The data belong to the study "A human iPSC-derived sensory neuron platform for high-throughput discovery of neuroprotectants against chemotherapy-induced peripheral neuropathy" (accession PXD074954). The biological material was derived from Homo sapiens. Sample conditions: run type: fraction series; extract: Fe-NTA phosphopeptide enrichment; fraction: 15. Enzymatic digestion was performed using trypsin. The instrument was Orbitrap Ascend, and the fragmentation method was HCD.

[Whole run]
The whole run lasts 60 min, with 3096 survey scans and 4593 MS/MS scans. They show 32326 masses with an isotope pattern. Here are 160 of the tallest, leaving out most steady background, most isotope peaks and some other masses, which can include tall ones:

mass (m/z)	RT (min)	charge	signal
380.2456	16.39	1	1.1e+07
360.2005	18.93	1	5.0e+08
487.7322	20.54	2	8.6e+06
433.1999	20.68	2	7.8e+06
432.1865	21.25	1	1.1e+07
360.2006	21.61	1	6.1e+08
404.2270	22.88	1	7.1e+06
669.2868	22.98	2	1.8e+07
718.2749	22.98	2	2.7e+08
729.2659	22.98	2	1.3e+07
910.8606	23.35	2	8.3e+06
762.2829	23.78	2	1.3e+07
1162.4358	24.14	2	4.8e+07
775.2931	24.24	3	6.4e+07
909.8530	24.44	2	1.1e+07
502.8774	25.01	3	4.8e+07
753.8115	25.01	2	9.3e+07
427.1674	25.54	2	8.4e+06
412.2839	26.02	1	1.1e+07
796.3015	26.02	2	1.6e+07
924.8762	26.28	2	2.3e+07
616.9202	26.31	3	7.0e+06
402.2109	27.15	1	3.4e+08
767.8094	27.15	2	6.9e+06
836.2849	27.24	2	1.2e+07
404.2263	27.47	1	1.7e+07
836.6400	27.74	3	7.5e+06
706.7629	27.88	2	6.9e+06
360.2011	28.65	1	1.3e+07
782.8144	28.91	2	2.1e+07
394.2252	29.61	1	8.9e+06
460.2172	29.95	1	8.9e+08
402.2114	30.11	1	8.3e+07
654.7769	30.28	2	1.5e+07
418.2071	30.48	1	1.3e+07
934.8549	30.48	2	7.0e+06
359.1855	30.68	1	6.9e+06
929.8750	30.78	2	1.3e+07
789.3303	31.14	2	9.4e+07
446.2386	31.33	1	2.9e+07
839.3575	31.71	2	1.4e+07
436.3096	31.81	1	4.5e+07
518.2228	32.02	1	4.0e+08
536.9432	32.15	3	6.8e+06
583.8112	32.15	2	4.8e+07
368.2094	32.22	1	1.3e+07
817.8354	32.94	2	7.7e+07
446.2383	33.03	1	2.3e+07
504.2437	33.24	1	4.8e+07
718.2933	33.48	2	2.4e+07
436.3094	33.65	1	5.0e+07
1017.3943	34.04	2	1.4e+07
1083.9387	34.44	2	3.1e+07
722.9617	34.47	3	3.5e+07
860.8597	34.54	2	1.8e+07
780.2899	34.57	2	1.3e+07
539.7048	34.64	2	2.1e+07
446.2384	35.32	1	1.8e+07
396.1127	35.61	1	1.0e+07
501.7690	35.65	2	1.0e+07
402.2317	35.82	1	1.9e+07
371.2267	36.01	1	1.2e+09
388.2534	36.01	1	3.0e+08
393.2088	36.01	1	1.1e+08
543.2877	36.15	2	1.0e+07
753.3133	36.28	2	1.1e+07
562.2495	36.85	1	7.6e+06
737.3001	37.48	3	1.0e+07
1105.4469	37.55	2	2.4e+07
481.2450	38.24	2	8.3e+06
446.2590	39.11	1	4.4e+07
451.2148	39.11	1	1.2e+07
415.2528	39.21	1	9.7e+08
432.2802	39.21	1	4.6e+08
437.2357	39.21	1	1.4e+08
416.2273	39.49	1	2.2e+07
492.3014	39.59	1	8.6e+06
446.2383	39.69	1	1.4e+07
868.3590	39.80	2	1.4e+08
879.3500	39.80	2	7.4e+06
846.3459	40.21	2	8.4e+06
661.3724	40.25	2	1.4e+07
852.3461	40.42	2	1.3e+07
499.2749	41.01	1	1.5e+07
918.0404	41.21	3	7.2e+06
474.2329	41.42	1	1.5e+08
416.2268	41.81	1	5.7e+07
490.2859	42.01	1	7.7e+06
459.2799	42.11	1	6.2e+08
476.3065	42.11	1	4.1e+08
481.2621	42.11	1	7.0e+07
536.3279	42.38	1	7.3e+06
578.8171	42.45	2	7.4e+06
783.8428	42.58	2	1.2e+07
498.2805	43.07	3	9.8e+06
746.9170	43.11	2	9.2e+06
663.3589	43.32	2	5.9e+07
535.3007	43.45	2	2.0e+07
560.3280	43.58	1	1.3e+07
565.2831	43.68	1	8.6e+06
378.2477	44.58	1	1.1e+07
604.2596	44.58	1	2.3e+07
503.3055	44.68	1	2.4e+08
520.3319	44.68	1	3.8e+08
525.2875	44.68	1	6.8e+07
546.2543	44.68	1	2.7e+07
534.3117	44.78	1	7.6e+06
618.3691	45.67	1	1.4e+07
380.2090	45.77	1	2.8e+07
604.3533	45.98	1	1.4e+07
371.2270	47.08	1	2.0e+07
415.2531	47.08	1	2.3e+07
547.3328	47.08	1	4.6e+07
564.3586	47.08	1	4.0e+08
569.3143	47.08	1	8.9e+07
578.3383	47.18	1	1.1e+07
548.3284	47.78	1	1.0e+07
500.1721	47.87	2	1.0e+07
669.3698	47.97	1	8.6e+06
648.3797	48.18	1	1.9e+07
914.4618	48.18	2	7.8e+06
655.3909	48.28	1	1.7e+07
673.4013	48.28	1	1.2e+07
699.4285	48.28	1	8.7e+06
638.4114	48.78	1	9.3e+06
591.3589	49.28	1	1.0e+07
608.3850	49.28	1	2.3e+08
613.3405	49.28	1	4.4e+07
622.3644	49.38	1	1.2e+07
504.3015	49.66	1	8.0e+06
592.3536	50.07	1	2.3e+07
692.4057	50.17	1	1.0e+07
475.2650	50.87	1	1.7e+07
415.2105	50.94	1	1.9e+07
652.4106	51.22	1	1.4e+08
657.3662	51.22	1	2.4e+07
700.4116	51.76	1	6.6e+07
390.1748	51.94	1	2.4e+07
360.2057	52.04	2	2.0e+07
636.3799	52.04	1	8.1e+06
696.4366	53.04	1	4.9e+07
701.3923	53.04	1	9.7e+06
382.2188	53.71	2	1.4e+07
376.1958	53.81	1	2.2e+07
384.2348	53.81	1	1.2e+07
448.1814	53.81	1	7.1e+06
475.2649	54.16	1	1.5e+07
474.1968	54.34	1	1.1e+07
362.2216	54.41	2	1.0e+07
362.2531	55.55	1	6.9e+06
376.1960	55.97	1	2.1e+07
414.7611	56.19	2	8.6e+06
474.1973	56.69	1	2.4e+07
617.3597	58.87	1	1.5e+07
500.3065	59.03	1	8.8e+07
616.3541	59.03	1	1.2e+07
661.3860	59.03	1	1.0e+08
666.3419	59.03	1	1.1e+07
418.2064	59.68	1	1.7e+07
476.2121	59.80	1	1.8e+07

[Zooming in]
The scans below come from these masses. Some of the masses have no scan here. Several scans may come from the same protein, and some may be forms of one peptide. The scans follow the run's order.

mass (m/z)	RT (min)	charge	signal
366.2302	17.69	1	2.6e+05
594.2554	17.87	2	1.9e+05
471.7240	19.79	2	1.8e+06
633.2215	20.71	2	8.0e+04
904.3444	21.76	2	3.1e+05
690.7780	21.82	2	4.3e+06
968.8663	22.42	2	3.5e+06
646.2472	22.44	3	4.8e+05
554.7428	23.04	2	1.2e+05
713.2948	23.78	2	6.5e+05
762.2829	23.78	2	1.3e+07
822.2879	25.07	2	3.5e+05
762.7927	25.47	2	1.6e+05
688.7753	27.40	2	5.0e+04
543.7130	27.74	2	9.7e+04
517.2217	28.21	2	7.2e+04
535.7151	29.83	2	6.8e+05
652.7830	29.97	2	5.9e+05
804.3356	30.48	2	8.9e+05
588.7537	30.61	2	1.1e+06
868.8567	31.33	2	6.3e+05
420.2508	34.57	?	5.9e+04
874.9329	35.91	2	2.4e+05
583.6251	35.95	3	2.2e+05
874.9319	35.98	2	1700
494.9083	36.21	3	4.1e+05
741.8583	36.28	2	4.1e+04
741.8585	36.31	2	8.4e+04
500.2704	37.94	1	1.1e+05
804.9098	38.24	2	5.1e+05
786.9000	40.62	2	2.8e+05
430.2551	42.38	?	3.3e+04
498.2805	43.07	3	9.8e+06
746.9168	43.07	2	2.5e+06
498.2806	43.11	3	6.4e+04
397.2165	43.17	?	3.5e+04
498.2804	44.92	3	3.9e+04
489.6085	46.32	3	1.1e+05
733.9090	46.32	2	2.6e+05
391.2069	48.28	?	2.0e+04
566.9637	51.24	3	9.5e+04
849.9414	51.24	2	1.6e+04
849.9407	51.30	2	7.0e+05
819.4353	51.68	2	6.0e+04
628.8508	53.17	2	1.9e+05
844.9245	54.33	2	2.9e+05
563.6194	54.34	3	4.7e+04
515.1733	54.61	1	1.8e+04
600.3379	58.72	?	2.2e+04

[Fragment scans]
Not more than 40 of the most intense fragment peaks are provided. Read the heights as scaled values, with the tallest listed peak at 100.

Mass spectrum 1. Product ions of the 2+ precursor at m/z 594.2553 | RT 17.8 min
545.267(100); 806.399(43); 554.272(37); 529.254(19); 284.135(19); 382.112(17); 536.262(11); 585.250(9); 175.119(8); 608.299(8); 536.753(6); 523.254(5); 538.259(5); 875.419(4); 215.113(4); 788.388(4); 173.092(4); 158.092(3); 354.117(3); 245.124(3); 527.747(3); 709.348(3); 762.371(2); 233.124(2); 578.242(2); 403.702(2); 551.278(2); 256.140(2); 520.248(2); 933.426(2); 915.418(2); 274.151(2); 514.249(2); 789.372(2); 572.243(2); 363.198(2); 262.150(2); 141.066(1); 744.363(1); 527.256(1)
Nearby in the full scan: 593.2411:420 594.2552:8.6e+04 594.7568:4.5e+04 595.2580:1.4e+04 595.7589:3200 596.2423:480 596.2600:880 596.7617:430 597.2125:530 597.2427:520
Possible peptides:
1) (tmtpro)-T(ph)S(ph)ATTSR, weak, 50%
2) (tmtpro)-TS(ph)AT(ph)TSR, very weak, 20%
3) (tmtpro)-T(ph)SAT(ph)TSR, very weak, 20%
The site of the modification is ambiguous.
Peak identities under the best match: 175.119 = y1, 262.150 = y2, 363.198 = y3, 158.092 = y1-NH3, 245.124 = y2-NH3, 915.418 = b6-H3PO4, 545.267 = prec-H3PO4(2+), 585.250 = prec-H2O(2+)

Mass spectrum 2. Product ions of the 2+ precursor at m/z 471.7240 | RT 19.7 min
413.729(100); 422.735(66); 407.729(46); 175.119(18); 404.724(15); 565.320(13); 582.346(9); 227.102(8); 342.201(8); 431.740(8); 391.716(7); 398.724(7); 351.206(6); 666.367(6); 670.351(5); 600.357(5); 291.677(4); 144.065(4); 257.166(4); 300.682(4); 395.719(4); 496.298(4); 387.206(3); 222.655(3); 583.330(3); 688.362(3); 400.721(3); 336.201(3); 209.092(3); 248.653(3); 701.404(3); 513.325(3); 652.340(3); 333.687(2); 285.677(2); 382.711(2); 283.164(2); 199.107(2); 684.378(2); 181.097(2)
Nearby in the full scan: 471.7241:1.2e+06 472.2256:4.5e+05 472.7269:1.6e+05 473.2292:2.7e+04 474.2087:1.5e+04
Possible peptides:
1) (ac)-TTSS(ph)IRR, very strong, 98%
Peak identities: 175.119 = y1, 144.065 = b1, 513.325 = y4-H3PO4, 257.166 = y4-H3PO4(2+), 600.357 = y5-H3PO4, 300.682 = y5-H3PO4(2+), 701.404 = y6-H3PO4, 351.206 = y6-H3PO4(2+), 227.102 = b2-H2O, 670.351 = b6-H3PO4, 422.735 = prec-H3PO4(2+)

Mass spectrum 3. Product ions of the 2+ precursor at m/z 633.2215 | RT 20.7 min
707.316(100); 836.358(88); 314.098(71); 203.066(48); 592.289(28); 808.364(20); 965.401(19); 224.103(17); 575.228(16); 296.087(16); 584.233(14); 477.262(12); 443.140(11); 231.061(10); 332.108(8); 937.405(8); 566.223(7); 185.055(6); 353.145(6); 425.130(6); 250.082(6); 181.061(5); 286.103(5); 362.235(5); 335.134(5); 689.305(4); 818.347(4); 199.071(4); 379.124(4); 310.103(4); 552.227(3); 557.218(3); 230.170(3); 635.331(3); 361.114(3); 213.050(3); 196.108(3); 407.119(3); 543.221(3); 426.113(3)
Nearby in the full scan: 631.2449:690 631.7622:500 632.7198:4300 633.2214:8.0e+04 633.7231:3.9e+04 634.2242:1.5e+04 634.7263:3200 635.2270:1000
Possible peptides:
1) (tmtpro)-GDDDEES(ph)D, very strong, 99%
Peak identities: 362.235 = b1, 477.262 = b2, 592.289 = b3, 707.316 = b4, 836.358 = b5, 965.401 = b6, 203.066 = y2-H3PO4, 332.108 = y3-H3PO4, 689.305 = b4-H2O, 818.347 = b5-H2O, 808.364 = a5, 937.405 = a6, 584.233 = prec-H3PO4(2+), 231.061 = int. DD

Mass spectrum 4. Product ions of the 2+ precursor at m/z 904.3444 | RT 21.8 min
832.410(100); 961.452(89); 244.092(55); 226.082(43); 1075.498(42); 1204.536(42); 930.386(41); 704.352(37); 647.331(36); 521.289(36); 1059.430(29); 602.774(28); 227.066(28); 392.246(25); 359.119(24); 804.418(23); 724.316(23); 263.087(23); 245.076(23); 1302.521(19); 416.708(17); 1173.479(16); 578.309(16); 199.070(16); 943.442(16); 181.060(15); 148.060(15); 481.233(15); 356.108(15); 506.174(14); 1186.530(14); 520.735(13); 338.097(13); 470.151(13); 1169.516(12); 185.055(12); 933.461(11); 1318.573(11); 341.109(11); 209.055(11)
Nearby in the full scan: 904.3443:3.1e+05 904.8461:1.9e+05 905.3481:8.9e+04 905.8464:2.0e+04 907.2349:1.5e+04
Possible peptides:
1) (tmtpro)-SEGS(ph)GQENENEDE, very strong, 99%
Peak identities: 148.060 = y1, 263.087 = y2, 506.174 = y4, 392.246 = b1, 521.289 = b2, 578.309 = b3, 930.386 = b6, 1059.430 = b7, 1173.479 = b8, 1302.521 = b9, 245.076 = y2-H2O, 647.331 = b4-H3PO4, 704.352 = b5-H3PO4, 832.410 = b6-H3PO4, 961.452 = b7-H3PO4, 1075.498 = b8-H3PO4, 1204.536 = b9-H3PO4, 1318.573 = b10-H3PO4, 226.082 = int. EN-H2O, 244.092 = int. EN, 341.109 = int. NED-H2O, 359.119 = int. NED

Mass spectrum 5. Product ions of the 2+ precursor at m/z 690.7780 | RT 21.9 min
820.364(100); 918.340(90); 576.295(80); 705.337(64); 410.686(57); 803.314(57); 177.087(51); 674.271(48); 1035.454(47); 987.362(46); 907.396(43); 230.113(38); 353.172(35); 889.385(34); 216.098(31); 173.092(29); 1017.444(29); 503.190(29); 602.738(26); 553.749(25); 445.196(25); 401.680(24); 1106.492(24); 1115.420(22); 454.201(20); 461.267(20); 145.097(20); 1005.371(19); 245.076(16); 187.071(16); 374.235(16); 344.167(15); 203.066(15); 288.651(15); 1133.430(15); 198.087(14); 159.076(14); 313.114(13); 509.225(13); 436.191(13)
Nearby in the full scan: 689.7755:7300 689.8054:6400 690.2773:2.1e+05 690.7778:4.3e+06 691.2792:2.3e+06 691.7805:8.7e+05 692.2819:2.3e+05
Possible peptides:
1) (tmtpro)-S(ph)SDEDSQATG, moderate, 75%
2) (tmtpro)-SS(ph)DEDSQATG, very weak, 20%
The site of the modification is ambiguous.
Peak identities under the best match: 177.087 = y2, 674.271 = b3, 803.314 = b4, 918.340 = b5, 1005.371 = b6, 1133.430 = b7, 159.076 = y2-H2O, 230.113 = y3-H2O, 461.267 = b2-H3PO4, 576.295 = b3-H3PO4, 705.337 = b4-H3PO4, 820.364 = b5-H3PO4, 907.396 = b6-H3PO4, 987.362 = b6-H2O, 1035.454 = b7-H3PO4, 1115.420 = b7-H2O, 1106.492 = b8-H3PO4, 145.097 = int. AT-CO, 173.092 = int. AT, 198.087 = int. SQ-H2O, 203.066 = int. SD, 216.098 = int. SQ, 245.076 = int. DE

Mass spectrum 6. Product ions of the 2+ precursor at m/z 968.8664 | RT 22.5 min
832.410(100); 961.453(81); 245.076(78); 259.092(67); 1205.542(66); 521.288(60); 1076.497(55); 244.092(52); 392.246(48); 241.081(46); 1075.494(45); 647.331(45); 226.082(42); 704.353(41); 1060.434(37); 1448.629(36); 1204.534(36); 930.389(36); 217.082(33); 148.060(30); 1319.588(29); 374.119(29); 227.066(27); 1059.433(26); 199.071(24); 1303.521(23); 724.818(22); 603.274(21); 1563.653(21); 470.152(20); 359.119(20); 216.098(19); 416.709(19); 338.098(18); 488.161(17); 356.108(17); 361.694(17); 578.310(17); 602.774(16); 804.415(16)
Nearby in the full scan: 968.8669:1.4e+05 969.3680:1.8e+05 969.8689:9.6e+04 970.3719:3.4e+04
Against scan 4, the neutral mass is about 129.04 Da heavier. Recurring here: scan 4's b1, b2, b3, b6, b7 and y1.
Possible peptides:
1) (tmtpro)-SEGS(ph)GQENENEDEE, very strong, 99%
Peak identities: 148.060 = y1, 392.246 = b1, 521.288 = b2, 578.310 = b3, 930.389 = b6, 1059.433 = b7, 259.092 = y2-H2O, 374.119 = y3-H2O, 647.331 = b4-H3PO4, 704.353 = b5-H3PO4, 832.410 = b6-H3PO4, 961.453 = b7-H3PO4, 1075.494 = b8-H3PO4, 1204.534 = b9-H3PO4, 216.098 = int. EN-CO, 217.082 = int. ED-CO, 226.082 = int. EN-H2O, 227.066 = int. ED-H2O, 244.092 = int. EN, 245.076 = int. ED, 359.119 = int. NED, 488.161 = int. ENED, 1076.497 = b8-H3PO4 13C

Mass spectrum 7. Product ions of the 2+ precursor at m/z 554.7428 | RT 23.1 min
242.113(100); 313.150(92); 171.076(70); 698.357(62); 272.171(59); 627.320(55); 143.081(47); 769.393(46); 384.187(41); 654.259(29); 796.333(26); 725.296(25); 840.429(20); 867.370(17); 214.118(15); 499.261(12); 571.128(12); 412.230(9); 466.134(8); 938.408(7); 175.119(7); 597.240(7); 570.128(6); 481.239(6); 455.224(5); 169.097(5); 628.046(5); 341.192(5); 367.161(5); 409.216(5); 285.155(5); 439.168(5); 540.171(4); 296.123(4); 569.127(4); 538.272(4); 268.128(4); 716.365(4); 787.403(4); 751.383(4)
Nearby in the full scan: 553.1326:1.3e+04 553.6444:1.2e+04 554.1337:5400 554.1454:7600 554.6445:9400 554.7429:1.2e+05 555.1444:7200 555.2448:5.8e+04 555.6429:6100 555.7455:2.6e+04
Possible peptides: unidentified

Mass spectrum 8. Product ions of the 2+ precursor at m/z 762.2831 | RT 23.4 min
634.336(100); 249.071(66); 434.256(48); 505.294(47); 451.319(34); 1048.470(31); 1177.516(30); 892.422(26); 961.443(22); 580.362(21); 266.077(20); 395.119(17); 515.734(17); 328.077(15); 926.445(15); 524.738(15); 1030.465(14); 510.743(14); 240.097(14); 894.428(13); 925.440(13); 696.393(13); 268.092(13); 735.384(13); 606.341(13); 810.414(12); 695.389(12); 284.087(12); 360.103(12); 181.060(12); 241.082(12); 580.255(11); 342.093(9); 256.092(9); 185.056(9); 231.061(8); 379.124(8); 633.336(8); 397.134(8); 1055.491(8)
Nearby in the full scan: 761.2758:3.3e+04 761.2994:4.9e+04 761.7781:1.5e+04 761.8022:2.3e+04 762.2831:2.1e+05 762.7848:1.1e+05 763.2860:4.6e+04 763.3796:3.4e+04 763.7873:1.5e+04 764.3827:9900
Possible peptides:
1) (tmtpro)-EAEEES(ph)SEDD, moderate, 80%
2) (tmtpro)-EAEEESS(ph)EDD, very weak, 20%
The site of the modification is ambiguous.
Peak identities under the best match: 249.071 = y2, 434.256 = b1, 505.294 = b2, 634.336 = b3, 892.422 = b5, 231.061 = y2-H2O, 360.103 = y3-H2O, 961.443 = b6-H3PO4, 1048.470 = b7-H3PO4, 1177.516 = b8-H3PO4, 606.341 = a3

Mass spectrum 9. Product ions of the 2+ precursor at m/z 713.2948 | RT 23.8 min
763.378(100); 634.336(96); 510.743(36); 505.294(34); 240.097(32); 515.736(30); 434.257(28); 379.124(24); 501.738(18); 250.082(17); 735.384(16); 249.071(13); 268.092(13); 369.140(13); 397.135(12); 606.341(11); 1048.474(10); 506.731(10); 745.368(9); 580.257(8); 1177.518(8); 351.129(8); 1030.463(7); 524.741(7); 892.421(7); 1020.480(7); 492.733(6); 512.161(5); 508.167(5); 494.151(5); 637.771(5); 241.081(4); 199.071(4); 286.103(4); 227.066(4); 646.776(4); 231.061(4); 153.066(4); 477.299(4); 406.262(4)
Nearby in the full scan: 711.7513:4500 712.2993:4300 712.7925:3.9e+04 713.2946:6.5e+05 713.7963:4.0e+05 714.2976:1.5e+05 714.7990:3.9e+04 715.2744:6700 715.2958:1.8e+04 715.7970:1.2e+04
Possible peptides:
1) (tmtpro)-EAEEES(-h2o)SEDD, weak, 45%
2) (tmtpro)-EAEEESS(-h2o)EDD, weak, 45%
The site of the modification is ambiguous.
Peak identities under the best match: 249.071 = y2, 434.257 = b1, 505.294 = b2, 634.336 = b3, 763.378 = b4, 892.421 = b5, 1048.474 = b7, 1177.518 = b8, 231.061 = y2-H2O, 745.368 = b4-H2O, 1030.463 = b7-H2O, 406.262 = a1, 477.299 = a2, 606.341 = a3, 735.384 = a4, 1020.480 = a7, 199.071 = int. ES(-h2o), 268.092 = int. ES(-h2o)S-H2O, 286.103 = int. ES(-h2o)S

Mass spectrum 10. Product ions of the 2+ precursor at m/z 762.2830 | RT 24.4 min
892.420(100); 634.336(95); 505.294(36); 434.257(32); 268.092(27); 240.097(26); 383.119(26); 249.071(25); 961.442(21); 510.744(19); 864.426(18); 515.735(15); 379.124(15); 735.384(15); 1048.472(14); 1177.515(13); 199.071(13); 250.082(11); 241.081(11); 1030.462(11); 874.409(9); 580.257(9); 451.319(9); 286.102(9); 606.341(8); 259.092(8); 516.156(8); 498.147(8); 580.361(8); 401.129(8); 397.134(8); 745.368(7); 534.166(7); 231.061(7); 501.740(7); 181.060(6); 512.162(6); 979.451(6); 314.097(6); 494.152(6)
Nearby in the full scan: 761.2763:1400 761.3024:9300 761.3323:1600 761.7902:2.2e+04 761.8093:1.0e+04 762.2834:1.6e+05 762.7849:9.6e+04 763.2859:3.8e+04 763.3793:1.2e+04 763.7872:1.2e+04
Possible peptides:
1) (tmtpro)-EAEEESS(ph)EDD, strong, 95%
2) (tmtpro)-EAEEES(ph)SEDD, very weak, 5%
The site of the modification is ambiguous.
Peak identities under the best match: 249.071 = y2, 434.257 = b1, 505.294 = b2, 634.336 = b3, 892.420 = b5, 979.451 = b6, 231.061 = y2-H2O, 534.166 = y5-H3PO4, 745.368 = b4-H2O, 874.409 = b5-H2O, 961.442 = b6-H2O, 1048.472 = b7-H3PO4, 1177.515 = b8-H3PO4, 606.341 = a3, 864.426 = a5, 241.081 = int. EE-H2O, 259.092 = int. EE

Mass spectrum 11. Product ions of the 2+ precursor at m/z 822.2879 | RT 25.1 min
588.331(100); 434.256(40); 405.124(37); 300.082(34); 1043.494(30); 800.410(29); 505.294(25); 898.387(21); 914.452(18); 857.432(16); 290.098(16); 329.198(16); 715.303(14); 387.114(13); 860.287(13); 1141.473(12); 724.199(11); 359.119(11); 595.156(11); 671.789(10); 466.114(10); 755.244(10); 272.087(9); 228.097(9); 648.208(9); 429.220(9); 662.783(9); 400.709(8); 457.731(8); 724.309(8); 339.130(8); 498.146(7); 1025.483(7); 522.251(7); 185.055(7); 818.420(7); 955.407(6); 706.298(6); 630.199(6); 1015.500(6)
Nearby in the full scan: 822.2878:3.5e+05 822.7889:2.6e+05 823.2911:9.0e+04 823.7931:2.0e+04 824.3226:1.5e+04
Possible peptides:
1) (tmtpro)-EAT(ph)PDGGEDS(ph)DS, moderate, 80%
2) (tmtpro)-EAT(ph)PDGGEDSDS(ph), very weak, 15%
The site of the modification is ambiguous.
Peak identities under the best match: 434.256 = b1, 505.294 = b2, 898.387 = b5, 955.407 = b6, 1141.473 = b8, 290.098 = y3-H3PO4, 405.124 = y4-H3PO4, 648.208 = y7-H3PO4, 860.287 = y9-H3PO4, 588.331 = b3-H3PO4, 800.410 = b5-H3PO4, 857.432 = b6-H3PO4, 914.452 = b7-H3PO4, 1043.494 = b8-H3PO4, 359.119 = int. DGGE

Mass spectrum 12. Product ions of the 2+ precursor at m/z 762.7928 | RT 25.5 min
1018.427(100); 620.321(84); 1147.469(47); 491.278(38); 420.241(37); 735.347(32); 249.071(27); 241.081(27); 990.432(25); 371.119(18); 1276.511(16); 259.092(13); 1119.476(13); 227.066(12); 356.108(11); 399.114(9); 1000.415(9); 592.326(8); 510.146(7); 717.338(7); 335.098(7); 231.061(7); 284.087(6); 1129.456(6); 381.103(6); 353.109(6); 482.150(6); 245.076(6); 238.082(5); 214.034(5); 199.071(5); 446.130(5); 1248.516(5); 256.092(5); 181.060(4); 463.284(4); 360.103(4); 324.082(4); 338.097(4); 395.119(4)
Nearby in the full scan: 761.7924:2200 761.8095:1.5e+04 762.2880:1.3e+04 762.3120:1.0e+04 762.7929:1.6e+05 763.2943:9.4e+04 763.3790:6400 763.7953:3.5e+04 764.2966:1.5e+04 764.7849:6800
Possible peptides:
1) (tmtpro)-DAEDD(-h2o)GEEEDD, weak, 50%
2) (tmtpro)-DAEDDGE(-h2o)EEDD, very weak, 30%
3) (tmtpro)-DAED(-h2o)DGEEEDD, very weak, 5%
The site of the modification is ambiguous.
Peak identities under the best match: 249.071 = y2, 420.241 = b1, 491.278 = b2, 620.321 = b3, 735.347 = b4, 1018.427 = b7, 1147.469 = b8, 1276.511 = b9, 231.061 = y2-H2O, 360.103 = y3-H2O, 717.338 = b4-H2O, 1000.415 = b7-H2O, 1129.456 = b8-H2O, 463.284 = a2, 592.326 = a3, 990.432 = a7, 1119.476 = a8, 1248.516 = a9, 227.066 = int. ED-H2O, 241.081 = int. EE-H2O, 245.076 = int. ED, 259.092 = int. EE, 284.087 = int. D(-h2o)GE, 399.114 = int. EDD(-h2o)G

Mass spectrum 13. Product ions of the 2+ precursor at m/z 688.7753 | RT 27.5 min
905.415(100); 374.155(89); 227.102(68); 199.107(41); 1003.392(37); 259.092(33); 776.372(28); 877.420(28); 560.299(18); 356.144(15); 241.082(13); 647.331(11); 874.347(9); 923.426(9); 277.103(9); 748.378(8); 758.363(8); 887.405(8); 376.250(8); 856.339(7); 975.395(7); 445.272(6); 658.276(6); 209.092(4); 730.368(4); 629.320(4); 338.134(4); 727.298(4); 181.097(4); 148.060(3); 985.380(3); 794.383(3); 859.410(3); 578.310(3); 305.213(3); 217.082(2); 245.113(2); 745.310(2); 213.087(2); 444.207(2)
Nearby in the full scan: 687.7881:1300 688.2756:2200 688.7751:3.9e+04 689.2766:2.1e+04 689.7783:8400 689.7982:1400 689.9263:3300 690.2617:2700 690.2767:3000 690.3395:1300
Possible peptides:
1) (tmtpro)-AS(ph)DSEEPEE, very strong, 98%
Peak identities: 148.060 = y1, 277.103 = y2, 374.155 = y3, 376.250 = b1, 658.276 = b3, 745.310 = b4, 874.347 = b5, 1003.392 = b6, 259.092 = y2-H2O, 356.144 = y3-H2O, 445.272 = b2-H3PO4, 560.299 = b3-H3PO4, 647.331 = b4-H3PO4, 727.298 = b4-H2O, 776.372 = b5-H3PO4, 856.339 = b5-H2O, 905.415 = b6-H3PO4, 985.380 = b6-H2O, 975.395 = a6, 199.107 = int. EP-CO, 209.092 = int. EP-H2O, 217.082 = int. SE, 227.102 = int. EP, 305.213 = whole tag

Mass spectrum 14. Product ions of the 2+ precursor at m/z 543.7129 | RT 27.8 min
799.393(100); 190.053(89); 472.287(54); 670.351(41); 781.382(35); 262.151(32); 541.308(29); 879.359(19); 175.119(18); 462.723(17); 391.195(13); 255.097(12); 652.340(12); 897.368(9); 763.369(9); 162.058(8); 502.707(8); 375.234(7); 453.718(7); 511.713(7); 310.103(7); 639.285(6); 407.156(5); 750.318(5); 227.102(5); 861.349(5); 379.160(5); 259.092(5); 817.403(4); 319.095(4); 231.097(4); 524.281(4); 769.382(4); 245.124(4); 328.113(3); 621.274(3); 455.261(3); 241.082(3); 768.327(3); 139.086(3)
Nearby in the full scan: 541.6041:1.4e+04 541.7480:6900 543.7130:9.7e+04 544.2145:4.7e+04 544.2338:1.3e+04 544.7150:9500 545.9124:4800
Possible peptides:
1) (ac)-M(ox)EES(ph)PLSR, very strong, 99%
Peak identities: 175.119 = y1, 262.151 = y2, 375.234 = y3, 472.287 = y4, 639.285 = y5, 768.327 = y6, 897.368 = y7, 190.053 = b1, 319.095 = b2, 245.124 = y2-NH3, 455.261 = y4-NH3, 541.308 = y5-H3PO4, 621.274 = y5-H2O, 670.351 = y6-H3PO4, 750.318 = y6-H2O, 799.393 = y7-H3PO4, 879.359 = y7-H2O, 255.097 = b2-CH4SO, 162.058 = a1, 511.713 = prec-CH4SO(2+), 231.097 = int. EE-CO, 241.082 = int. EE-H2O, 259.092 = int. EE

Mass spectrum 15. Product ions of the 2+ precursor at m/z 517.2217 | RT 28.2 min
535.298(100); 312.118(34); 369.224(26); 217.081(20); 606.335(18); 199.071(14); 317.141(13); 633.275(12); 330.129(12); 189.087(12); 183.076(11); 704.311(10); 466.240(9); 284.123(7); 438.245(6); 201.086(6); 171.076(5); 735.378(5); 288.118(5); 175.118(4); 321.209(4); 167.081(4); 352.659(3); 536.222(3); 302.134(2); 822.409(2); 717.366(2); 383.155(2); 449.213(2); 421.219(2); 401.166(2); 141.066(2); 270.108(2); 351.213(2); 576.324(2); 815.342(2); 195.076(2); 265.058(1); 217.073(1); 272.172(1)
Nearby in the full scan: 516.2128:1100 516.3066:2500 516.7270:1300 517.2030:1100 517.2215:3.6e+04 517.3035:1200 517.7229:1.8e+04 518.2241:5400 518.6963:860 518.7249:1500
Possible peptides:
1) (ac)-ASEAPS(ph)PPR, very strong, 99%
Peak identities: 175.118 = y1, 272.172 = y2, 369.224 = y3, 536.222 = y4, 633.275 = y5, 317.141 = y5(2+), 704.311 = y6, 352.659 = y6(2+), 201.086 = b2, 330.129 = b3, 401.166 = b4, 351.213 = y3-H2O, 438.245 = y4-H3PO4, 535.298 = y5-H3PO4, 606.335 = y6-H3PO4, 735.378 = y7-H3PO4, 815.342 = y7-H2O, 822.409 = y8-H3PO4, 183.076 = b2-H2O, 312.118 = b3-H2O, 383.155 = b4-H2O, 302.134 = a3, 189.087 = int. SE-CO, 199.071 = int. SE-H2O, 217.081 = int. SE, 265.058 = int. PS(ph), 270.108 = int. SEA-H2O, 288.118 = int. SEA

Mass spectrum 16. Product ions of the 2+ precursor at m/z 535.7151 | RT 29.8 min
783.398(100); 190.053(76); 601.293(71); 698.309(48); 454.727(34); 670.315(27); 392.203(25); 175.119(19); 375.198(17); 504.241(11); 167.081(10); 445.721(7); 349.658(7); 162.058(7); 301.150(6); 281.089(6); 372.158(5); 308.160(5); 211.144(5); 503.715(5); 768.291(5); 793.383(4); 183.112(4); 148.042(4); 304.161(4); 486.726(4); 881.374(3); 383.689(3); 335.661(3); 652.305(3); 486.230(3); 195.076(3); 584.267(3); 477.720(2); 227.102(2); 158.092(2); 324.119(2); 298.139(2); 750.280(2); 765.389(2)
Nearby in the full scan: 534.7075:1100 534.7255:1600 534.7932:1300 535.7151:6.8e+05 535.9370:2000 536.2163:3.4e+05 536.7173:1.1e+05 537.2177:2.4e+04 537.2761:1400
Possible peptides:
1) (ac)-M(ox)LS(ph)PEAER, very strong, 99%
Peak identities: 175.119 = y1, 304.161 = y2, 375.198 = y3, 504.241 = y4, 601.293 = y5, 301.150 = y5(2+), 768.291 = y6, 881.374 = y7, 190.053 = b1, 158.092 = y1-NH3, 486.230 = y4-H2O, 584.267 = y5-NH3, 670.315 = y6-H3PO4, 750.280 = y6-H2O, 335.661 = y6-H3PO4(2+), 783.398 = y7-H3PO4, 392.203 = y7-H3PO4(2+), 372.158 = b3-H3PO4, 162.058 = a1, 486.726 = prec-H3PO4(2+), 503.715 = prec-CH4SO(2+), 227.102 = int. PE, 281.089 = int. LS(ph), 298.139 = int. PEA

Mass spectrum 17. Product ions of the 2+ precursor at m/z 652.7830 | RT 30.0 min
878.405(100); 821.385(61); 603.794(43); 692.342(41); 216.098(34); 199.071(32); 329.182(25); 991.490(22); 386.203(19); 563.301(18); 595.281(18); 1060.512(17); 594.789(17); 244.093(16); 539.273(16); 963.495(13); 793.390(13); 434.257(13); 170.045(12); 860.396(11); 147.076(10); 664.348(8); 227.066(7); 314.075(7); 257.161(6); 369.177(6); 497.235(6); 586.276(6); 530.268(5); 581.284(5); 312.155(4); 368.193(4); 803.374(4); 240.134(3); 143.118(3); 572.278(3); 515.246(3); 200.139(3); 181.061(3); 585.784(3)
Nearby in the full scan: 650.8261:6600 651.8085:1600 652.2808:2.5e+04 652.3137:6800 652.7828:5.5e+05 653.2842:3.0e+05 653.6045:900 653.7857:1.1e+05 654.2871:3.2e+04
Possible peptides:
1) (tmtpro)-EEEEGIS(ph)Q, strong, 85%
2) (tmtpro)-EEEEGLS(ph)Q, very weak, 10%
Leucine and isoleucine cannot be told apart here.
Peak identities under the best match: 147.076 = y1, 314.075 = y2, 434.257 = b1, 563.301 = b2, 692.342 = b3, 821.385 = b4, 878.405 = b5, 991.490 = b6, 216.098 = y2-H3PO4, 329.182 = y3-H3PO4, 386.203 = y4-H3PO4, 515.246 = y5-H3PO4, 803.374 = b4-H2O, 860.396 = b5-H2O, 1060.512 = b7-H3PO4, 664.348 = a3, 793.390 = a4, 963.495 = a6, 603.794 = prec-H3PO4(2+)

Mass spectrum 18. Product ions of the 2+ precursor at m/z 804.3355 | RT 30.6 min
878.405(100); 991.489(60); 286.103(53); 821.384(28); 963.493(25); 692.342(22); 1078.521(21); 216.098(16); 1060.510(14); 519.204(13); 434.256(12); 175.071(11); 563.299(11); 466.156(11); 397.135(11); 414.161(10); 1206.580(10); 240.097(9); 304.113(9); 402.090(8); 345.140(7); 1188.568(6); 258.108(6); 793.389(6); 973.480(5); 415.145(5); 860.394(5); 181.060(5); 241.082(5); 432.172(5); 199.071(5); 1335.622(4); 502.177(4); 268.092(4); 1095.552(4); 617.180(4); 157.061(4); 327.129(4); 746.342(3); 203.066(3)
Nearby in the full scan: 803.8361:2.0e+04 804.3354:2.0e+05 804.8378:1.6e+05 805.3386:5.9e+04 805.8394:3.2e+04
Compared with scan 17, the neutral mass is about 303.11 Da heavier. Shared peaks include scan 17's b1, b2, b3, b4, b5 and b6. Moved by the same mass: scan 17's y2 to 617.180 (y5 here).
Possible peptides:
1) (tmtpro)-EEEEGISQES(ph)S, moderate, 75%
2) (tmtpro)-EEEEGISQESS(ph), very weak, 20%
The site of the modification is ambiguous.
Peak identities under the best match: 402.090 = y3, 617.180 = y5, 434.256 = b1, 563.299 = b2, 692.342 = b3, 821.384 = b4, 878.405 = b5, 991.489 = b6, 1078.521 = b7, 1206.580 = b8, 1335.622 = b9, 175.071 = y2-H3PO4, 304.113 = y3-H3PO4, 432.172 = y4-H3PO4, 519.204 = y5-H3PO4, 860.394 = b5-H2O, 973.480 = b6-H2O, 1060.510 = b7-H2O, 1188.568 = b8-H2O, 793.389 = a4, 963.493 = a6, 216.098 = int. SQ, 240.097 = int. QE-H2O, 258.108 = int. QE, 327.129 = int. SQE-H2O, 345.140 = int. SQE

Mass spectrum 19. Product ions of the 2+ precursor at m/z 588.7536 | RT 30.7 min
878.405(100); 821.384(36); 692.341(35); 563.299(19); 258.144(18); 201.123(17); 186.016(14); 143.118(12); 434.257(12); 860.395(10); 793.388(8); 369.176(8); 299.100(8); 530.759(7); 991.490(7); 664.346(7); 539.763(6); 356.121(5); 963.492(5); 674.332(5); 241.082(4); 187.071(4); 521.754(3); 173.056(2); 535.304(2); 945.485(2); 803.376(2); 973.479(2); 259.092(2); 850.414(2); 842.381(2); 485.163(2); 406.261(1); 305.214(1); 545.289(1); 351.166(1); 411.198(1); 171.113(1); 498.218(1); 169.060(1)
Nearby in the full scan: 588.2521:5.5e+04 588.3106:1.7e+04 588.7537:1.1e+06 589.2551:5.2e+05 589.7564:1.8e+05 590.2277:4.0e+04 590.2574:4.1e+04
Compared with scan 17, this peptide measures about 128.06 Da lighter. Shared peaks include that scan's b1, b2, b3, b4, b5 and b6. Moved by the same mass: scan 17's y2 to 186.016 (y1 here).
Possible peptides:
1) (tmtpro)-EEEEGIS(ph), strong, 85%
2) (tmtpro)-EEEEGLS(ph), very weak, 10%
Leucine and isoleucine cannot be told apart here.
Peak identities under the best match: 186.016 = y1, 299.100 = y2, 356.121 = y3, 485.163 = y4, 434.257 = b1, 563.299 = b2, 692.341 = b3, 821.384 = b4, 878.405 = b5, 991.490 = b6, 201.123 = y2-H3PO4, 258.144 = y3-H3PO4, 545.289 = b2-H2O, 674.332 = b3-H2O, 803.376 = b4-H2O, 860.395 = b5-H2O, 973.479 = b6-H2O, 406.261 = a1, 535.304 = a2, 664.346 = a3, 793.388 = a4, 850.414 = a5, 963.492 = a6, 539.763 = prec-H3PO4(2+), 143.118 = int. GI-CO, 169.060 = int. EG-H2O, 171.113 = int. GI, 187.071 = int. EG, 241.082 = int. EE-H2O, 259.092 = int. EE, 305.214 = whole tag

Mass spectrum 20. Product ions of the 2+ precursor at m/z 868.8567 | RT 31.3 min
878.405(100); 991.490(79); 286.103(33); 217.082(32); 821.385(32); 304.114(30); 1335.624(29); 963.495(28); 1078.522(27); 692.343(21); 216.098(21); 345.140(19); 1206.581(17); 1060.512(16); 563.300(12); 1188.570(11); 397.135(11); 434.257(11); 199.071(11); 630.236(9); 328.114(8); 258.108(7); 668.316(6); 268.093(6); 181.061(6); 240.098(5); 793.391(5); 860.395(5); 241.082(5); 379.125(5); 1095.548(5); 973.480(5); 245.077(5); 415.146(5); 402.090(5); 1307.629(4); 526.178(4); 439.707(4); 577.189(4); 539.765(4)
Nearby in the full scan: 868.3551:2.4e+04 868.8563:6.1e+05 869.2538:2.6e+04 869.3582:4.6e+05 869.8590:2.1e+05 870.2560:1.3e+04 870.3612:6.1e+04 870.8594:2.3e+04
Relative to scan 17, the neutral mass is about 432.15 Da heavier. Shared peaks include scan 17's b1, b2, b3, b4, b5 and b6.
Possible peptides:
1) (tmtpro)-EEEEGISQESS(ph)E, very strong, 98%
Peak identities: 402.090 = y3, 434.257 = b1, 563.300 = b2, 692.343 = b3, 821.385 = b4, 878.405 = b5, 991.490 = b6, 1078.522 = b7, 1206.581 = b8, 1335.624 = b9, 217.082 = y2-H3PO4, 304.114 = y3-H3PO4, 860.395 = b5-H2O, 973.480 = b6-H2O, 1060.512 = b7-H2O, 1188.570 = b8-H2O, 793.391 = a4, 963.495 = a6, 1307.629 = a9, 216.098 = int. SQ, 240.098 = int. QE-H2O, 258.108 = int. QE, 345.140 = int. SQE

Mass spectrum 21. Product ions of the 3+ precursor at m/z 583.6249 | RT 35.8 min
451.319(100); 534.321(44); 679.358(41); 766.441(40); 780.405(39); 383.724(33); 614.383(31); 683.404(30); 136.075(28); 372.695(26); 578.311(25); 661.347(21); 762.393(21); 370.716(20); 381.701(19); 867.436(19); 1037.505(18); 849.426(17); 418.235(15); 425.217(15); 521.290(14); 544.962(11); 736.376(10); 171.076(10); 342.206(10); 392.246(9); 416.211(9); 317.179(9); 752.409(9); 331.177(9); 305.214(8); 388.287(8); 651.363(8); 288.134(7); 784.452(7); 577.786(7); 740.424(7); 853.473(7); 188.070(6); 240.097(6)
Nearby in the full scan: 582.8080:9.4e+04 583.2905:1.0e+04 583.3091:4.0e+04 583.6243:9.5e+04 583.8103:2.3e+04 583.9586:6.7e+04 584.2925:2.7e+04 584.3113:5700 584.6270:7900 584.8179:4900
Possible peptides:
1) (tmtpro)-SEGTTSTS(ph)YK(tmtpro), very strong, 98%
Peak identities: 451.319 = y1, 614.383 = y2, 392.246 = b1, 521.290 = b2, 578.311 = b3, 679.358 = b4, 780.405 = b5, 867.436 = b6, 683.404 = y3-H3PO4, 342.206 = y3-H3PO4(2+), 784.452 = y4-H3PO4, 661.347 = b4-H2O, 762.393 = b5-H2O, 849.426 = b6-H2O, 1037.505 = b8-H3PO4, 651.363 = a4, 752.409 = a5, 136.075 = Y immonium, 305.214 = whole tag

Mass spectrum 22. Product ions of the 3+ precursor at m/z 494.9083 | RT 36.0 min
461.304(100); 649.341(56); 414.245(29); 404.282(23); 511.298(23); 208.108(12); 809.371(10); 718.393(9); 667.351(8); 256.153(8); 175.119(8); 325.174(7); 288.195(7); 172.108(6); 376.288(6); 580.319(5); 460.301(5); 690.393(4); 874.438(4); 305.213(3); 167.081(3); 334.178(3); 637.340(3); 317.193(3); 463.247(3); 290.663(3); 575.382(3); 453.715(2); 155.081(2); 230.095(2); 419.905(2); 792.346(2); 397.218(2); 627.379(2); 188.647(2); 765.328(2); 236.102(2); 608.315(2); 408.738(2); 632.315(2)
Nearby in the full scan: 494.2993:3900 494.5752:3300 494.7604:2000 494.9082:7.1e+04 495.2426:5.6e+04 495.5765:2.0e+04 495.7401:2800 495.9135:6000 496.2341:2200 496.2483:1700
Possible peptides:
1) (tmtpro)-VGPC(cam)SS(ph)PPAAR, very strong, 98%
Peak identities: 175.119 = y1, 317.193 = y3, 414.245 = y4, 511.298 = y5, 256.153 = y5(2+), 765.328 = y7, 404.282 = b1, 461.304 = b2, 718.393 = b4, 397.218 = y4-NH3, 580.319 = y6-H3PO4, 290.663 = y6-H3PO4(2+), 667.351 = y7-H3PO4, 334.178 = y7-H3PO4(2+), 874.438 = b6-H3PO4, 376.288 = a1, 690.393 = a4, 155.081 = int. GP, 305.213 = whole tag

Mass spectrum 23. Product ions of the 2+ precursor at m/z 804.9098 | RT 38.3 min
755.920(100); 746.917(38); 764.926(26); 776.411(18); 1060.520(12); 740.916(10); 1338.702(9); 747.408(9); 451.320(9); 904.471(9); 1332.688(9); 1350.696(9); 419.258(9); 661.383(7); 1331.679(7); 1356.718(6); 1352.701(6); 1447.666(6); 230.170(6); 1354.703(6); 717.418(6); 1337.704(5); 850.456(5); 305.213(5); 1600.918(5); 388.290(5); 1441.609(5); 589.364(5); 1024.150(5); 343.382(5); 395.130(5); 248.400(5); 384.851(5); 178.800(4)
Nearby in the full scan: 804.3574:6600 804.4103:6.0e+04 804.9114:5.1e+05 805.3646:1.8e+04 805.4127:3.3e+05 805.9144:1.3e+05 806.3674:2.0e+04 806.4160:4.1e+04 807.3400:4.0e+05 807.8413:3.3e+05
Possible peptides:
1) (tmtpro)-NLEDQSS(ph)K(tmtpro), moderate, 70%
2) (tmtpro)-NLEDQS(ph)SK(tmtpro), very weak, 30%
The site of the modification is ambiguous.
Peak identities under the best match: 451.320 = y1, 419.258 = b1, 661.383 = b3, 776.411 = b4, 904.471 = b5, 850.456 = y5-H3PO4, 1060.520 = b7-H3PO4, 755.920 = prec-H3PO4(2+), 305.213 = whole tag

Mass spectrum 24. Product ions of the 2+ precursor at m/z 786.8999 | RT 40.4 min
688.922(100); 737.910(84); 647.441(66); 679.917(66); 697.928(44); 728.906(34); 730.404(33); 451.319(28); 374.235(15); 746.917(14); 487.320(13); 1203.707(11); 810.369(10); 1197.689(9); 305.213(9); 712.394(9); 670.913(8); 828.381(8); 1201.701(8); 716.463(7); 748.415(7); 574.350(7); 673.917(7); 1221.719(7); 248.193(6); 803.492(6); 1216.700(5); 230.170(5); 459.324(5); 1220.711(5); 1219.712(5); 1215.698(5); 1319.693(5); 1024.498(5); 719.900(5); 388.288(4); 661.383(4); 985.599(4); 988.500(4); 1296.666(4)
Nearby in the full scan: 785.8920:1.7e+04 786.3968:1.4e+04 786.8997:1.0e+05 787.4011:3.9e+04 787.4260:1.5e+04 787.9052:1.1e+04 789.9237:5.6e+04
Possible peptides:
1) (tmtpro)-S(ph)LSSS(ph)PVK(tmtpro), strong, 95%
Peak identities: 451.319 = y1, 647.441 = y3, 988.500 = y6, 716.463 = y4-H3PO4, 803.492 = y5-H3PO4, 487.320 = b2-H3PO4, 574.350 = b3-H3PO4, 661.383 = b4-H3PO4, 828.381 = b5-H3PO4, 1024.498 = b7-H3PO4, 737.910 = prec-H3PO4(2+), 305.213 = whole tag

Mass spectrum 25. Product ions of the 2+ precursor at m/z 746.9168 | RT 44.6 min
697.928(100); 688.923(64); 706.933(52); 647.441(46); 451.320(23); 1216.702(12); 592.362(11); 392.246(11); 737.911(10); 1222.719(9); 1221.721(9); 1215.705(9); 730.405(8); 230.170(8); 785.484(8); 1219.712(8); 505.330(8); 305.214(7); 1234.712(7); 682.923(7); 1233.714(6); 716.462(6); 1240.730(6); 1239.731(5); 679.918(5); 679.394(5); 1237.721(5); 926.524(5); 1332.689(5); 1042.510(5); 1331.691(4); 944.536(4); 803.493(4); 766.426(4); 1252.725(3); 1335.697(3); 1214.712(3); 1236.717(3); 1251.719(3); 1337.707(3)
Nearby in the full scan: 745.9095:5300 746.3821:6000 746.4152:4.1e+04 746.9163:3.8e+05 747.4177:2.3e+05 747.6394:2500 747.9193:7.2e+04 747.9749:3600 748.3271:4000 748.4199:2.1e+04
Possible peptides:
1) (tmtpro)-SLSSS(ph)PVK(tmtpro), very strong, 99%
Peak identities: 451.320 = y1, 647.441 = y3, 392.246 = b1, 505.330 = b2, 592.362 = b3, 679.394 = b4, 1042.510 = b7, 716.462 = y4-H3PO4, 803.493 = y5-H3PO4, 944.536 = b7-H3PO4, 697.928 = prec-H3PO4(2+), 737.911 = prec-H2O(2+), 305.214 = whole tag

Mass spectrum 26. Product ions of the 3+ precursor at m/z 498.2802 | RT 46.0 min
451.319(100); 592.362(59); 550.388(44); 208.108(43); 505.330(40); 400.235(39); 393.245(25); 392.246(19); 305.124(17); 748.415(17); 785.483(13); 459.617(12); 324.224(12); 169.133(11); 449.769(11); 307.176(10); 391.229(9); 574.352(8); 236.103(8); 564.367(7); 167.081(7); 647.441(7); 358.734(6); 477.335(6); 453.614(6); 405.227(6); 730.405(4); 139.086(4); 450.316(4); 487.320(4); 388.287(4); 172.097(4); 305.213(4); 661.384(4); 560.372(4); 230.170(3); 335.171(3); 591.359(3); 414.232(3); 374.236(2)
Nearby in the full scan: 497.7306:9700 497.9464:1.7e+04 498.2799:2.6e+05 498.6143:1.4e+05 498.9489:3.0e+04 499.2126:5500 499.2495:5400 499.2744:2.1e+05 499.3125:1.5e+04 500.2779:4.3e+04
Same neutral mass as scan 25, in a different charge state. Recurring here: that scan's b1, b2, b3, y1 and y3.
Possible peptides:
1) (tmtpro)-SLSSS(ph)PVK(tmtpro), strong, 95%
Peak identities: 451.319 = y1, 550.388 = y2, 647.441 = y3, 324.224 = y3(2+), 392.246 = b1, 505.330 = b2, 592.362 = b3, 358.734 = y4-H3PO4(2+), 487.320 = b2-H2O, 574.352 = b3-H2O, 661.384 = b4-H2O, 748.415 = b5-H3PO4, 477.335 = a2, 564.367 = a3, 305.213 = whole tag

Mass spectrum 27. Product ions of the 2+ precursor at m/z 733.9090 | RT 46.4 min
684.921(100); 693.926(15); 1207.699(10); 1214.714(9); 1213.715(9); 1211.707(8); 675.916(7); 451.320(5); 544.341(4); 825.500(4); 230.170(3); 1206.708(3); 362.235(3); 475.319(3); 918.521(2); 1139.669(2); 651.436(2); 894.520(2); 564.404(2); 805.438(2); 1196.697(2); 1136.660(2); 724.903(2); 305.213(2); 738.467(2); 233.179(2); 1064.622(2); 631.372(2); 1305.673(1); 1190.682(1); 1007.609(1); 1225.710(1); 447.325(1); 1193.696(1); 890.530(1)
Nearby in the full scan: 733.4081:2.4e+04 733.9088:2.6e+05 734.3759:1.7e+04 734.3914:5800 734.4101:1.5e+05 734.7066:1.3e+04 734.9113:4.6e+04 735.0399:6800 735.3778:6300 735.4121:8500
Possible peptides:
1) (tmtpro)-GIS(ph)SSSLK(tmtpro), very strong, 99%
Peak identities: 451.320 = y1, 564.404 = y2, 651.436 = y3, 738.467 = y4, 825.500 = y5, 362.235 = b1, 475.319 = b2, 894.520 = y6-H3PO4, 1007.609 = y7-H3PO4, 544.341 = b3-H3PO4, 631.372 = b4-H3PO4, 805.438 = b6-H3PO4, 918.521 = b7-H3PO4, 447.325 = a2, 684.921 = prec-H3PO4(2+), 724.903 = prec-H2O(2+), 305.213 = whole tag

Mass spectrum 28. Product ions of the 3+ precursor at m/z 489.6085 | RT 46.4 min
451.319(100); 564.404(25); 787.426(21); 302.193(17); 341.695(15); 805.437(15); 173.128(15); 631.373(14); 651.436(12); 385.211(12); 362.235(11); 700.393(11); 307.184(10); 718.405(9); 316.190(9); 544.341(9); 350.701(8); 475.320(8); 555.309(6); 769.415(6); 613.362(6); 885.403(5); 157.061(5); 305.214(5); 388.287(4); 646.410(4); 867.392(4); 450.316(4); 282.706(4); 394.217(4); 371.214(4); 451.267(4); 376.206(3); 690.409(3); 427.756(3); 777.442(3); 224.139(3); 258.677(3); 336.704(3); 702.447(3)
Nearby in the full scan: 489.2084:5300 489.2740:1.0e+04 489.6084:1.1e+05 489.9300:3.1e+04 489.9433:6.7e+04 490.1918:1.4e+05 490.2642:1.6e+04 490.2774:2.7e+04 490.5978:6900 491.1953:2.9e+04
The same neutral mass as scan 27, at another charge and at about the same time. Shared peaks include scan 27's b1, b2, y1, y2 and y3.
Possible peptides:
1) (tmtpro)-GIS(ph)SSSLK(tmtpro), strong, 85%
2) (tmtpro)-GISS(ph)SSLK(tmtpro), very weak, 15%
The site of the modification is ambiguous.
Peak identities under the best match: 451.319 = y1, 564.404 = y2, 282.706 = y2(2+), 651.436 = y3, 362.235 = b1, 475.320 = b2, 544.341 = b3-H3PO4, 631.373 = b4-H3PO4, 718.405 = b5-H3PO4, 805.437 = b6-H3PO4, 885.403 = b6-H2O, 305.214 = whole tag

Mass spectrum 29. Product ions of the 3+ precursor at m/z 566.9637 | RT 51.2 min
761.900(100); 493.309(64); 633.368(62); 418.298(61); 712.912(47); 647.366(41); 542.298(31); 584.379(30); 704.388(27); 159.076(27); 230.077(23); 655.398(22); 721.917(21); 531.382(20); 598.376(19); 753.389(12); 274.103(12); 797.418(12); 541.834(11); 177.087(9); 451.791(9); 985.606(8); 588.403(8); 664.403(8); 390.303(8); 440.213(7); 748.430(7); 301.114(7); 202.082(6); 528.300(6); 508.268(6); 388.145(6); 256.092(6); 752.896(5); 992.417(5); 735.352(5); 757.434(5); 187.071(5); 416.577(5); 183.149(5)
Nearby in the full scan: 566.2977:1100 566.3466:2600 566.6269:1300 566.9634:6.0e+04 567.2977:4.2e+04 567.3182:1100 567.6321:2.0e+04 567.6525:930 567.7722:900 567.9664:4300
Possible peptides:
1) (tmtpro)-LLGGTRT(ph)PINDAS, strong, 90%
2) (tmtpro)-LLGGT(ph)RTPINDAS, very weak, 10%
The site of the modification is ambiguous.
Peak identities under the best match: 177.087 = y2, 418.298 = b1, 531.382 = b2, 588.403 = b3, 451.791 = b6(2+), 542.298 = b7(2+), 647.366 = b9(2+), 704.388 = b10(2+), 761.900 = b11(2+), 797.418 = b12(2+), 159.076 = y2-H2O, 274.103 = y3-H2O, 388.145 = y4-H2O, 985.606 = b7-H3PO4, 493.309 = b7-H3PO4(2+), 541.834 = b8-H3PO4(2+), 598.376 = b9-H3PO4(2+), 655.398 = b10-H3PO4(2+), 712.912 = b11-H3PO4(2+), 752.896 = b11-H2O(2+), 753.389 = b11-NH3(2+), 748.430 = b12-H3PO4(2+), 390.303 = a1, 187.071 = int. DA, 202.082 = int. ND-CO, 230.077 = int. ND, 301.114 = int. NDA, 440.213 = int. PIND

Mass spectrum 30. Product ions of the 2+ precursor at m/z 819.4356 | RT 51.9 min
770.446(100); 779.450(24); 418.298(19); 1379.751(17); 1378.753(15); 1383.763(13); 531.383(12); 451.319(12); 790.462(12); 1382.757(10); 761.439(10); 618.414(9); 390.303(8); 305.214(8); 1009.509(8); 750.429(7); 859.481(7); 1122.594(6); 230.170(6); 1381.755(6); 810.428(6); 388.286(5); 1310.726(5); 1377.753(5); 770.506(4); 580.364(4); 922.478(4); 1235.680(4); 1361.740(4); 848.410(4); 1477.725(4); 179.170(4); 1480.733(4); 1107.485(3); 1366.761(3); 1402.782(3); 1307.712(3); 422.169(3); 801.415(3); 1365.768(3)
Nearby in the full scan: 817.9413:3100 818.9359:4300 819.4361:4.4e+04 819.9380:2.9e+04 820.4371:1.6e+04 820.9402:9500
Possible peptides:
1) (tmtpro)-LLSGDS(ph)TEK(tmtpro), strong, 85%
2) (tmtpro)-LLSGDST(ph)EK(tmtpro), very weak, 10%
The site of the modification is ambiguous.
Peak identities under the best match: 451.319 = y1, 580.364 = y2, 848.410 = y4, 1107.485 = y7, 418.298 = b1, 531.383 = b2, 618.414 = b3, 790.462 = b5, 750.429 = y4-H3PO4, 922.478 = y6-H3PO4, 1009.509 = y7-H3PO4, 1122.594 = y8-H3PO4, 859.481 = b6-H3PO4, 390.303 = a1, 770.446 = prec-H3PO4(2+), 810.428 = prec-H2O(2+), 305.214 = whole tag

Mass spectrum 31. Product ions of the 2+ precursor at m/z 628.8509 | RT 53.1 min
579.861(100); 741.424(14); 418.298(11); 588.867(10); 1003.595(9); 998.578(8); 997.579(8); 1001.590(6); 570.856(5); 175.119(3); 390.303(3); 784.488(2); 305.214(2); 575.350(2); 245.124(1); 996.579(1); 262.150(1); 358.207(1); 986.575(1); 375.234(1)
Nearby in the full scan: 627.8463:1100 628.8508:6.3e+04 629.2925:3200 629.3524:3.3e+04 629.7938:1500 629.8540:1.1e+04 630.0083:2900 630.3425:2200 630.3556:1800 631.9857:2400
Possible peptides:
1) (tmtpro)-IPS(ph)TVLSR, very strong, 98%
Peak identities: 175.119 = y1, 262.150 = y2, 375.234 = y3, 575.350 = y5, 418.298 = b1, 245.124 = y2-NH3, 358.207 = y3-NH3, 741.424 = y7-H3PO4, 784.488 = b5-H3PO4, 390.303 = a1, 579.861 = prec-H3PO4(2+), 305.214 = whole tag

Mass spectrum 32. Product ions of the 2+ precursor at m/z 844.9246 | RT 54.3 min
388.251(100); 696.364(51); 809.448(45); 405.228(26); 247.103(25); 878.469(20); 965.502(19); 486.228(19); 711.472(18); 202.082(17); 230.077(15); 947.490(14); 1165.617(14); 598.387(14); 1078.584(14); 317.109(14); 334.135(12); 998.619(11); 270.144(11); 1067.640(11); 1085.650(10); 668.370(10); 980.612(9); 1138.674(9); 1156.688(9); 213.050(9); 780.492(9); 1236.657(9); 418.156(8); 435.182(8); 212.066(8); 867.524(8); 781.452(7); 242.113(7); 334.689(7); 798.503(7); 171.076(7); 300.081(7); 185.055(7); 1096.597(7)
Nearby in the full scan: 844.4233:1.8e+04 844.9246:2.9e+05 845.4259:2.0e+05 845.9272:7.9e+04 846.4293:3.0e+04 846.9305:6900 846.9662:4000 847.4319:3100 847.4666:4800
Possible peptides:
1) (tmtpro)-T(ph)PLLSSLSATSNN, very strong, 99%
Peak identities: 247.103 = y2, 334.135 = y3, 435.182 = y4, 486.228 = b1, 696.364 = b3, 809.448 = b4, 1096.597 = b7, 230.077 = y2-NH3, 317.109 = y3-NH3, 418.156 = y4-NH3, 598.387 = b3-H3PO4, 711.472 = b4-H3PO4, 798.503 = b5-H3PO4, 878.469 = b5-H2O, 965.502 = b6-H2O, 998.619 = b7-H3PO4, 1078.584 = b7-H2O, 1085.650 = b8-H3PO4, 1165.617 = b8-H2O, 1156.688 = b9-H3PO4, 1236.657 = b9-H2O, 668.370 = a3, 781.452 = a4, 202.082 = int. SN

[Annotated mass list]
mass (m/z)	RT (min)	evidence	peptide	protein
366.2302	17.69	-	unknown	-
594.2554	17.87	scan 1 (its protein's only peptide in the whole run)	(tmtpro)-T(ph)S(ph)ATTSR (site uncertain)	CBFA2T2 (rests on one peptide)
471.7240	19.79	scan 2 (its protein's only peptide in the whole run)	(ac)-TTSS(ph)IRR	EPN2 (rests on one peptide)
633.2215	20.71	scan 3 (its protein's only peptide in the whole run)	(tmtpro)-GDDDEES(ph)D	PRPF3 (rests on one peptide)
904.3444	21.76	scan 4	(tmtpro)-SEGS(ph)GQENENEDE	DCAF6
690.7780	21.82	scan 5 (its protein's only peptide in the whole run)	(tmtpro)-S(ph)SDEDSQATG (site uncertain)	SLC23A2 (rests on one peptide)
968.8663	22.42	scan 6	(tmtpro)-SEGS(ph)GQENENEDEE	DCAF6
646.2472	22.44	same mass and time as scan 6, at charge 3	(tmtpro)-SEGS(ph)GQENENEDEE	DCAF6
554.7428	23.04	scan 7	unknown	-
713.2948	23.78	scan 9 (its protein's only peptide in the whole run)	(tmtpro)-EAEEES(-h2o)SEDD (site uncertain)	EIF2B5 (rests on one peptide)
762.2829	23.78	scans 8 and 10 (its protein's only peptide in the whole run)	(tmtpro)-EAEEESS(ph)EDD (site uncertain)	EIF2B5 (rests on one peptide)
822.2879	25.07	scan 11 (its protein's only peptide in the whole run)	(tmtpro)-EAT(ph)PDGGEDS(ph)DS (site uncertain)	DTNBP1 (rests on one peptide)
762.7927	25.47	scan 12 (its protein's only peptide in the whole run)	(tmtpro)-DAEDD(-h2o)GEEEDD (site uncertain)	ANP32E (rests on one peptide)
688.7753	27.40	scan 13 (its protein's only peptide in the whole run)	(tmtpro)-AS(ph)DSEEPEE	LNPK (rests on one peptide)
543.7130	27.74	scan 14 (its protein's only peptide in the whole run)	(ac)-M(ox)EES(ph)PLSR	CALCOCO1 (rests on one peptide)
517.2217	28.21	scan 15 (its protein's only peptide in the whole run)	(ac)-ASEAPS(ph)PPR	AGGF1 (rests on one peptide)
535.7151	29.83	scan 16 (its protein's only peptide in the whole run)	(ac)-M(ox)LS(ph)PEAER	PDRG1 (rests on one peptide)
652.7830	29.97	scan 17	(tmtpro)-EEEEGIS(ph)Q	HMGA1 (or a close relative)
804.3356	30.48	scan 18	(tmtpro)-EEEEGISQES(ph)S (site uncertain)	HMGA1
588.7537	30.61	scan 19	(tmtpro)-EEEEGIS(ph)	HMGA1 (or a close relative)
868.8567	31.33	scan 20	(tmtpro)-EEEEGISQESS(ph)E	HMGA1
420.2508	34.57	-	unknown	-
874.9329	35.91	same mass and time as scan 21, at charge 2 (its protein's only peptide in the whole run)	(tmtpro)-SEGTTSTS(ph)YK(tmtpro)	ZDHHC5 (rests on one peptide)
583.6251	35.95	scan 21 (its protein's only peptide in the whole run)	(tmtpro)-SEGTTSTS(ph)YK(tmtpro)	ZDHHC5 (rests on one peptide)
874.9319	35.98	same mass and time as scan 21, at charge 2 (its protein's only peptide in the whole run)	(tmtpro)-SEGTTSTS(ph)YK(tmtpro)	ZDHHC5 (rests on one peptide)
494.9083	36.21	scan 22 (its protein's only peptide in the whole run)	(tmtpro)-VGPC(cam)SS(ph)PPAAR	DLG5 (rests on one peptide)
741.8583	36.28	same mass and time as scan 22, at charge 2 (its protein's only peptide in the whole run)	(tmtpro)-VGPC(cam)SS(ph)PPAAR	DLG5 (rests on one peptide)
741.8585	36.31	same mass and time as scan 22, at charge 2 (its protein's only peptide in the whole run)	(tmtpro)-VGPC(cam)SS(ph)PPAAR	DLG5 (rests on one peptide)
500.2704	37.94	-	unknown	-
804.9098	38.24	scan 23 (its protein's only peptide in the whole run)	(tmtpro)-NLEDQSS(ph)K(tmtpro) (site uncertain)	RFTN1 (rests on one peptide)
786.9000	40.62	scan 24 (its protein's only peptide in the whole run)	(tmtpro)-S(ph)LSSS(ph)PVK(tmtpro)	CDC42EP4 (rests on one peptide)
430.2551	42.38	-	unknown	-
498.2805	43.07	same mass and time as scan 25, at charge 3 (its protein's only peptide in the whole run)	(tmtpro)-SLSSS(ph)PVK(tmtpro)	CDC42EP4 (rests on one peptide)
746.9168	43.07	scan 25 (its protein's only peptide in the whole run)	(tmtpro)-SLSSS(ph)PVK(tmtpro)	CDC42EP4 (rests on one peptide)
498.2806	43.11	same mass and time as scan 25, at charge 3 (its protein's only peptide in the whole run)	(tmtpro)-SLSSS(ph)PVK(tmtpro)	CDC42EP4 (rests on one peptide)
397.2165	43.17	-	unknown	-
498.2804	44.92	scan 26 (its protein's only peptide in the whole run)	(tmtpro)-SLSSS(ph)PVK(tmtpro)	CDC42EP4 (rests on one peptide)
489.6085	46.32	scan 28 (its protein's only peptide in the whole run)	(tmtpro)-GIS(ph)SSSLK(tmtpro) (site uncertain)	HIVEP2 (rests on one peptide)
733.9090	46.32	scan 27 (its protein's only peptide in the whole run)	(tmtpro)-GIS(ph)SSSLK(tmtpro)	HIVEP2 (rests on one peptide)
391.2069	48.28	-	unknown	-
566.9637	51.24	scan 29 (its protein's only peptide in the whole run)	(tmtpro)-LLGGTRT(ph)PINDAS (site uncertain)	SLC35F6 (rests on one peptide)
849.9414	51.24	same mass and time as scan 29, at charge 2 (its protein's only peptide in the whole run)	(tmtpro)-LLGGTRT(ph)PINDAS (site uncertain)	SLC35F6 (rests on one peptide)
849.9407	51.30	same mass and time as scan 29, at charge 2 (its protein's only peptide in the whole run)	(tmtpro)-LLGGTRT(ph)PINDAS (site uncertain)	SLC35F6 (rests on one peptide)
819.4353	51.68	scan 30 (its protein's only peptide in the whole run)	(tmtpro)-LLSGDS(ph)TEK(tmtpro) (site uncertain)	MAST2 (rests on one peptide)
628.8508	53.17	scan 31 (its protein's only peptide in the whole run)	(tmtpro)-IPS(ph)TVLSR	LPAR3 (rests on one peptide)
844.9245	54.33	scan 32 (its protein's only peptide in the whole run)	(tmtpro)-T(ph)PLLSSLSATSNN	EGFR (rests on one peptide)
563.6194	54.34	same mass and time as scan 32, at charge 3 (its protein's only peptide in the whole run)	(tmtpro)-T(ph)PLLSSLSATSNN	EGFR (rests on one peptide)
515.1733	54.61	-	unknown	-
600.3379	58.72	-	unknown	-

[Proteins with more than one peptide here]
- Scans 4 and 6: 2 peptides of DDB1- and CUL4-associated factor 6 (DCAF6, Q58WW2). These scans cover residues 847-860 of its 860 residues.
- Scans 17, 18, 19 and 20: 4 peptides of High mobility group protein HMG-I/HMG-Y (HMGA1, P17096). These scans cover residues 93-104 of its 107 residues. 2 of the peptides could also come from a close relative.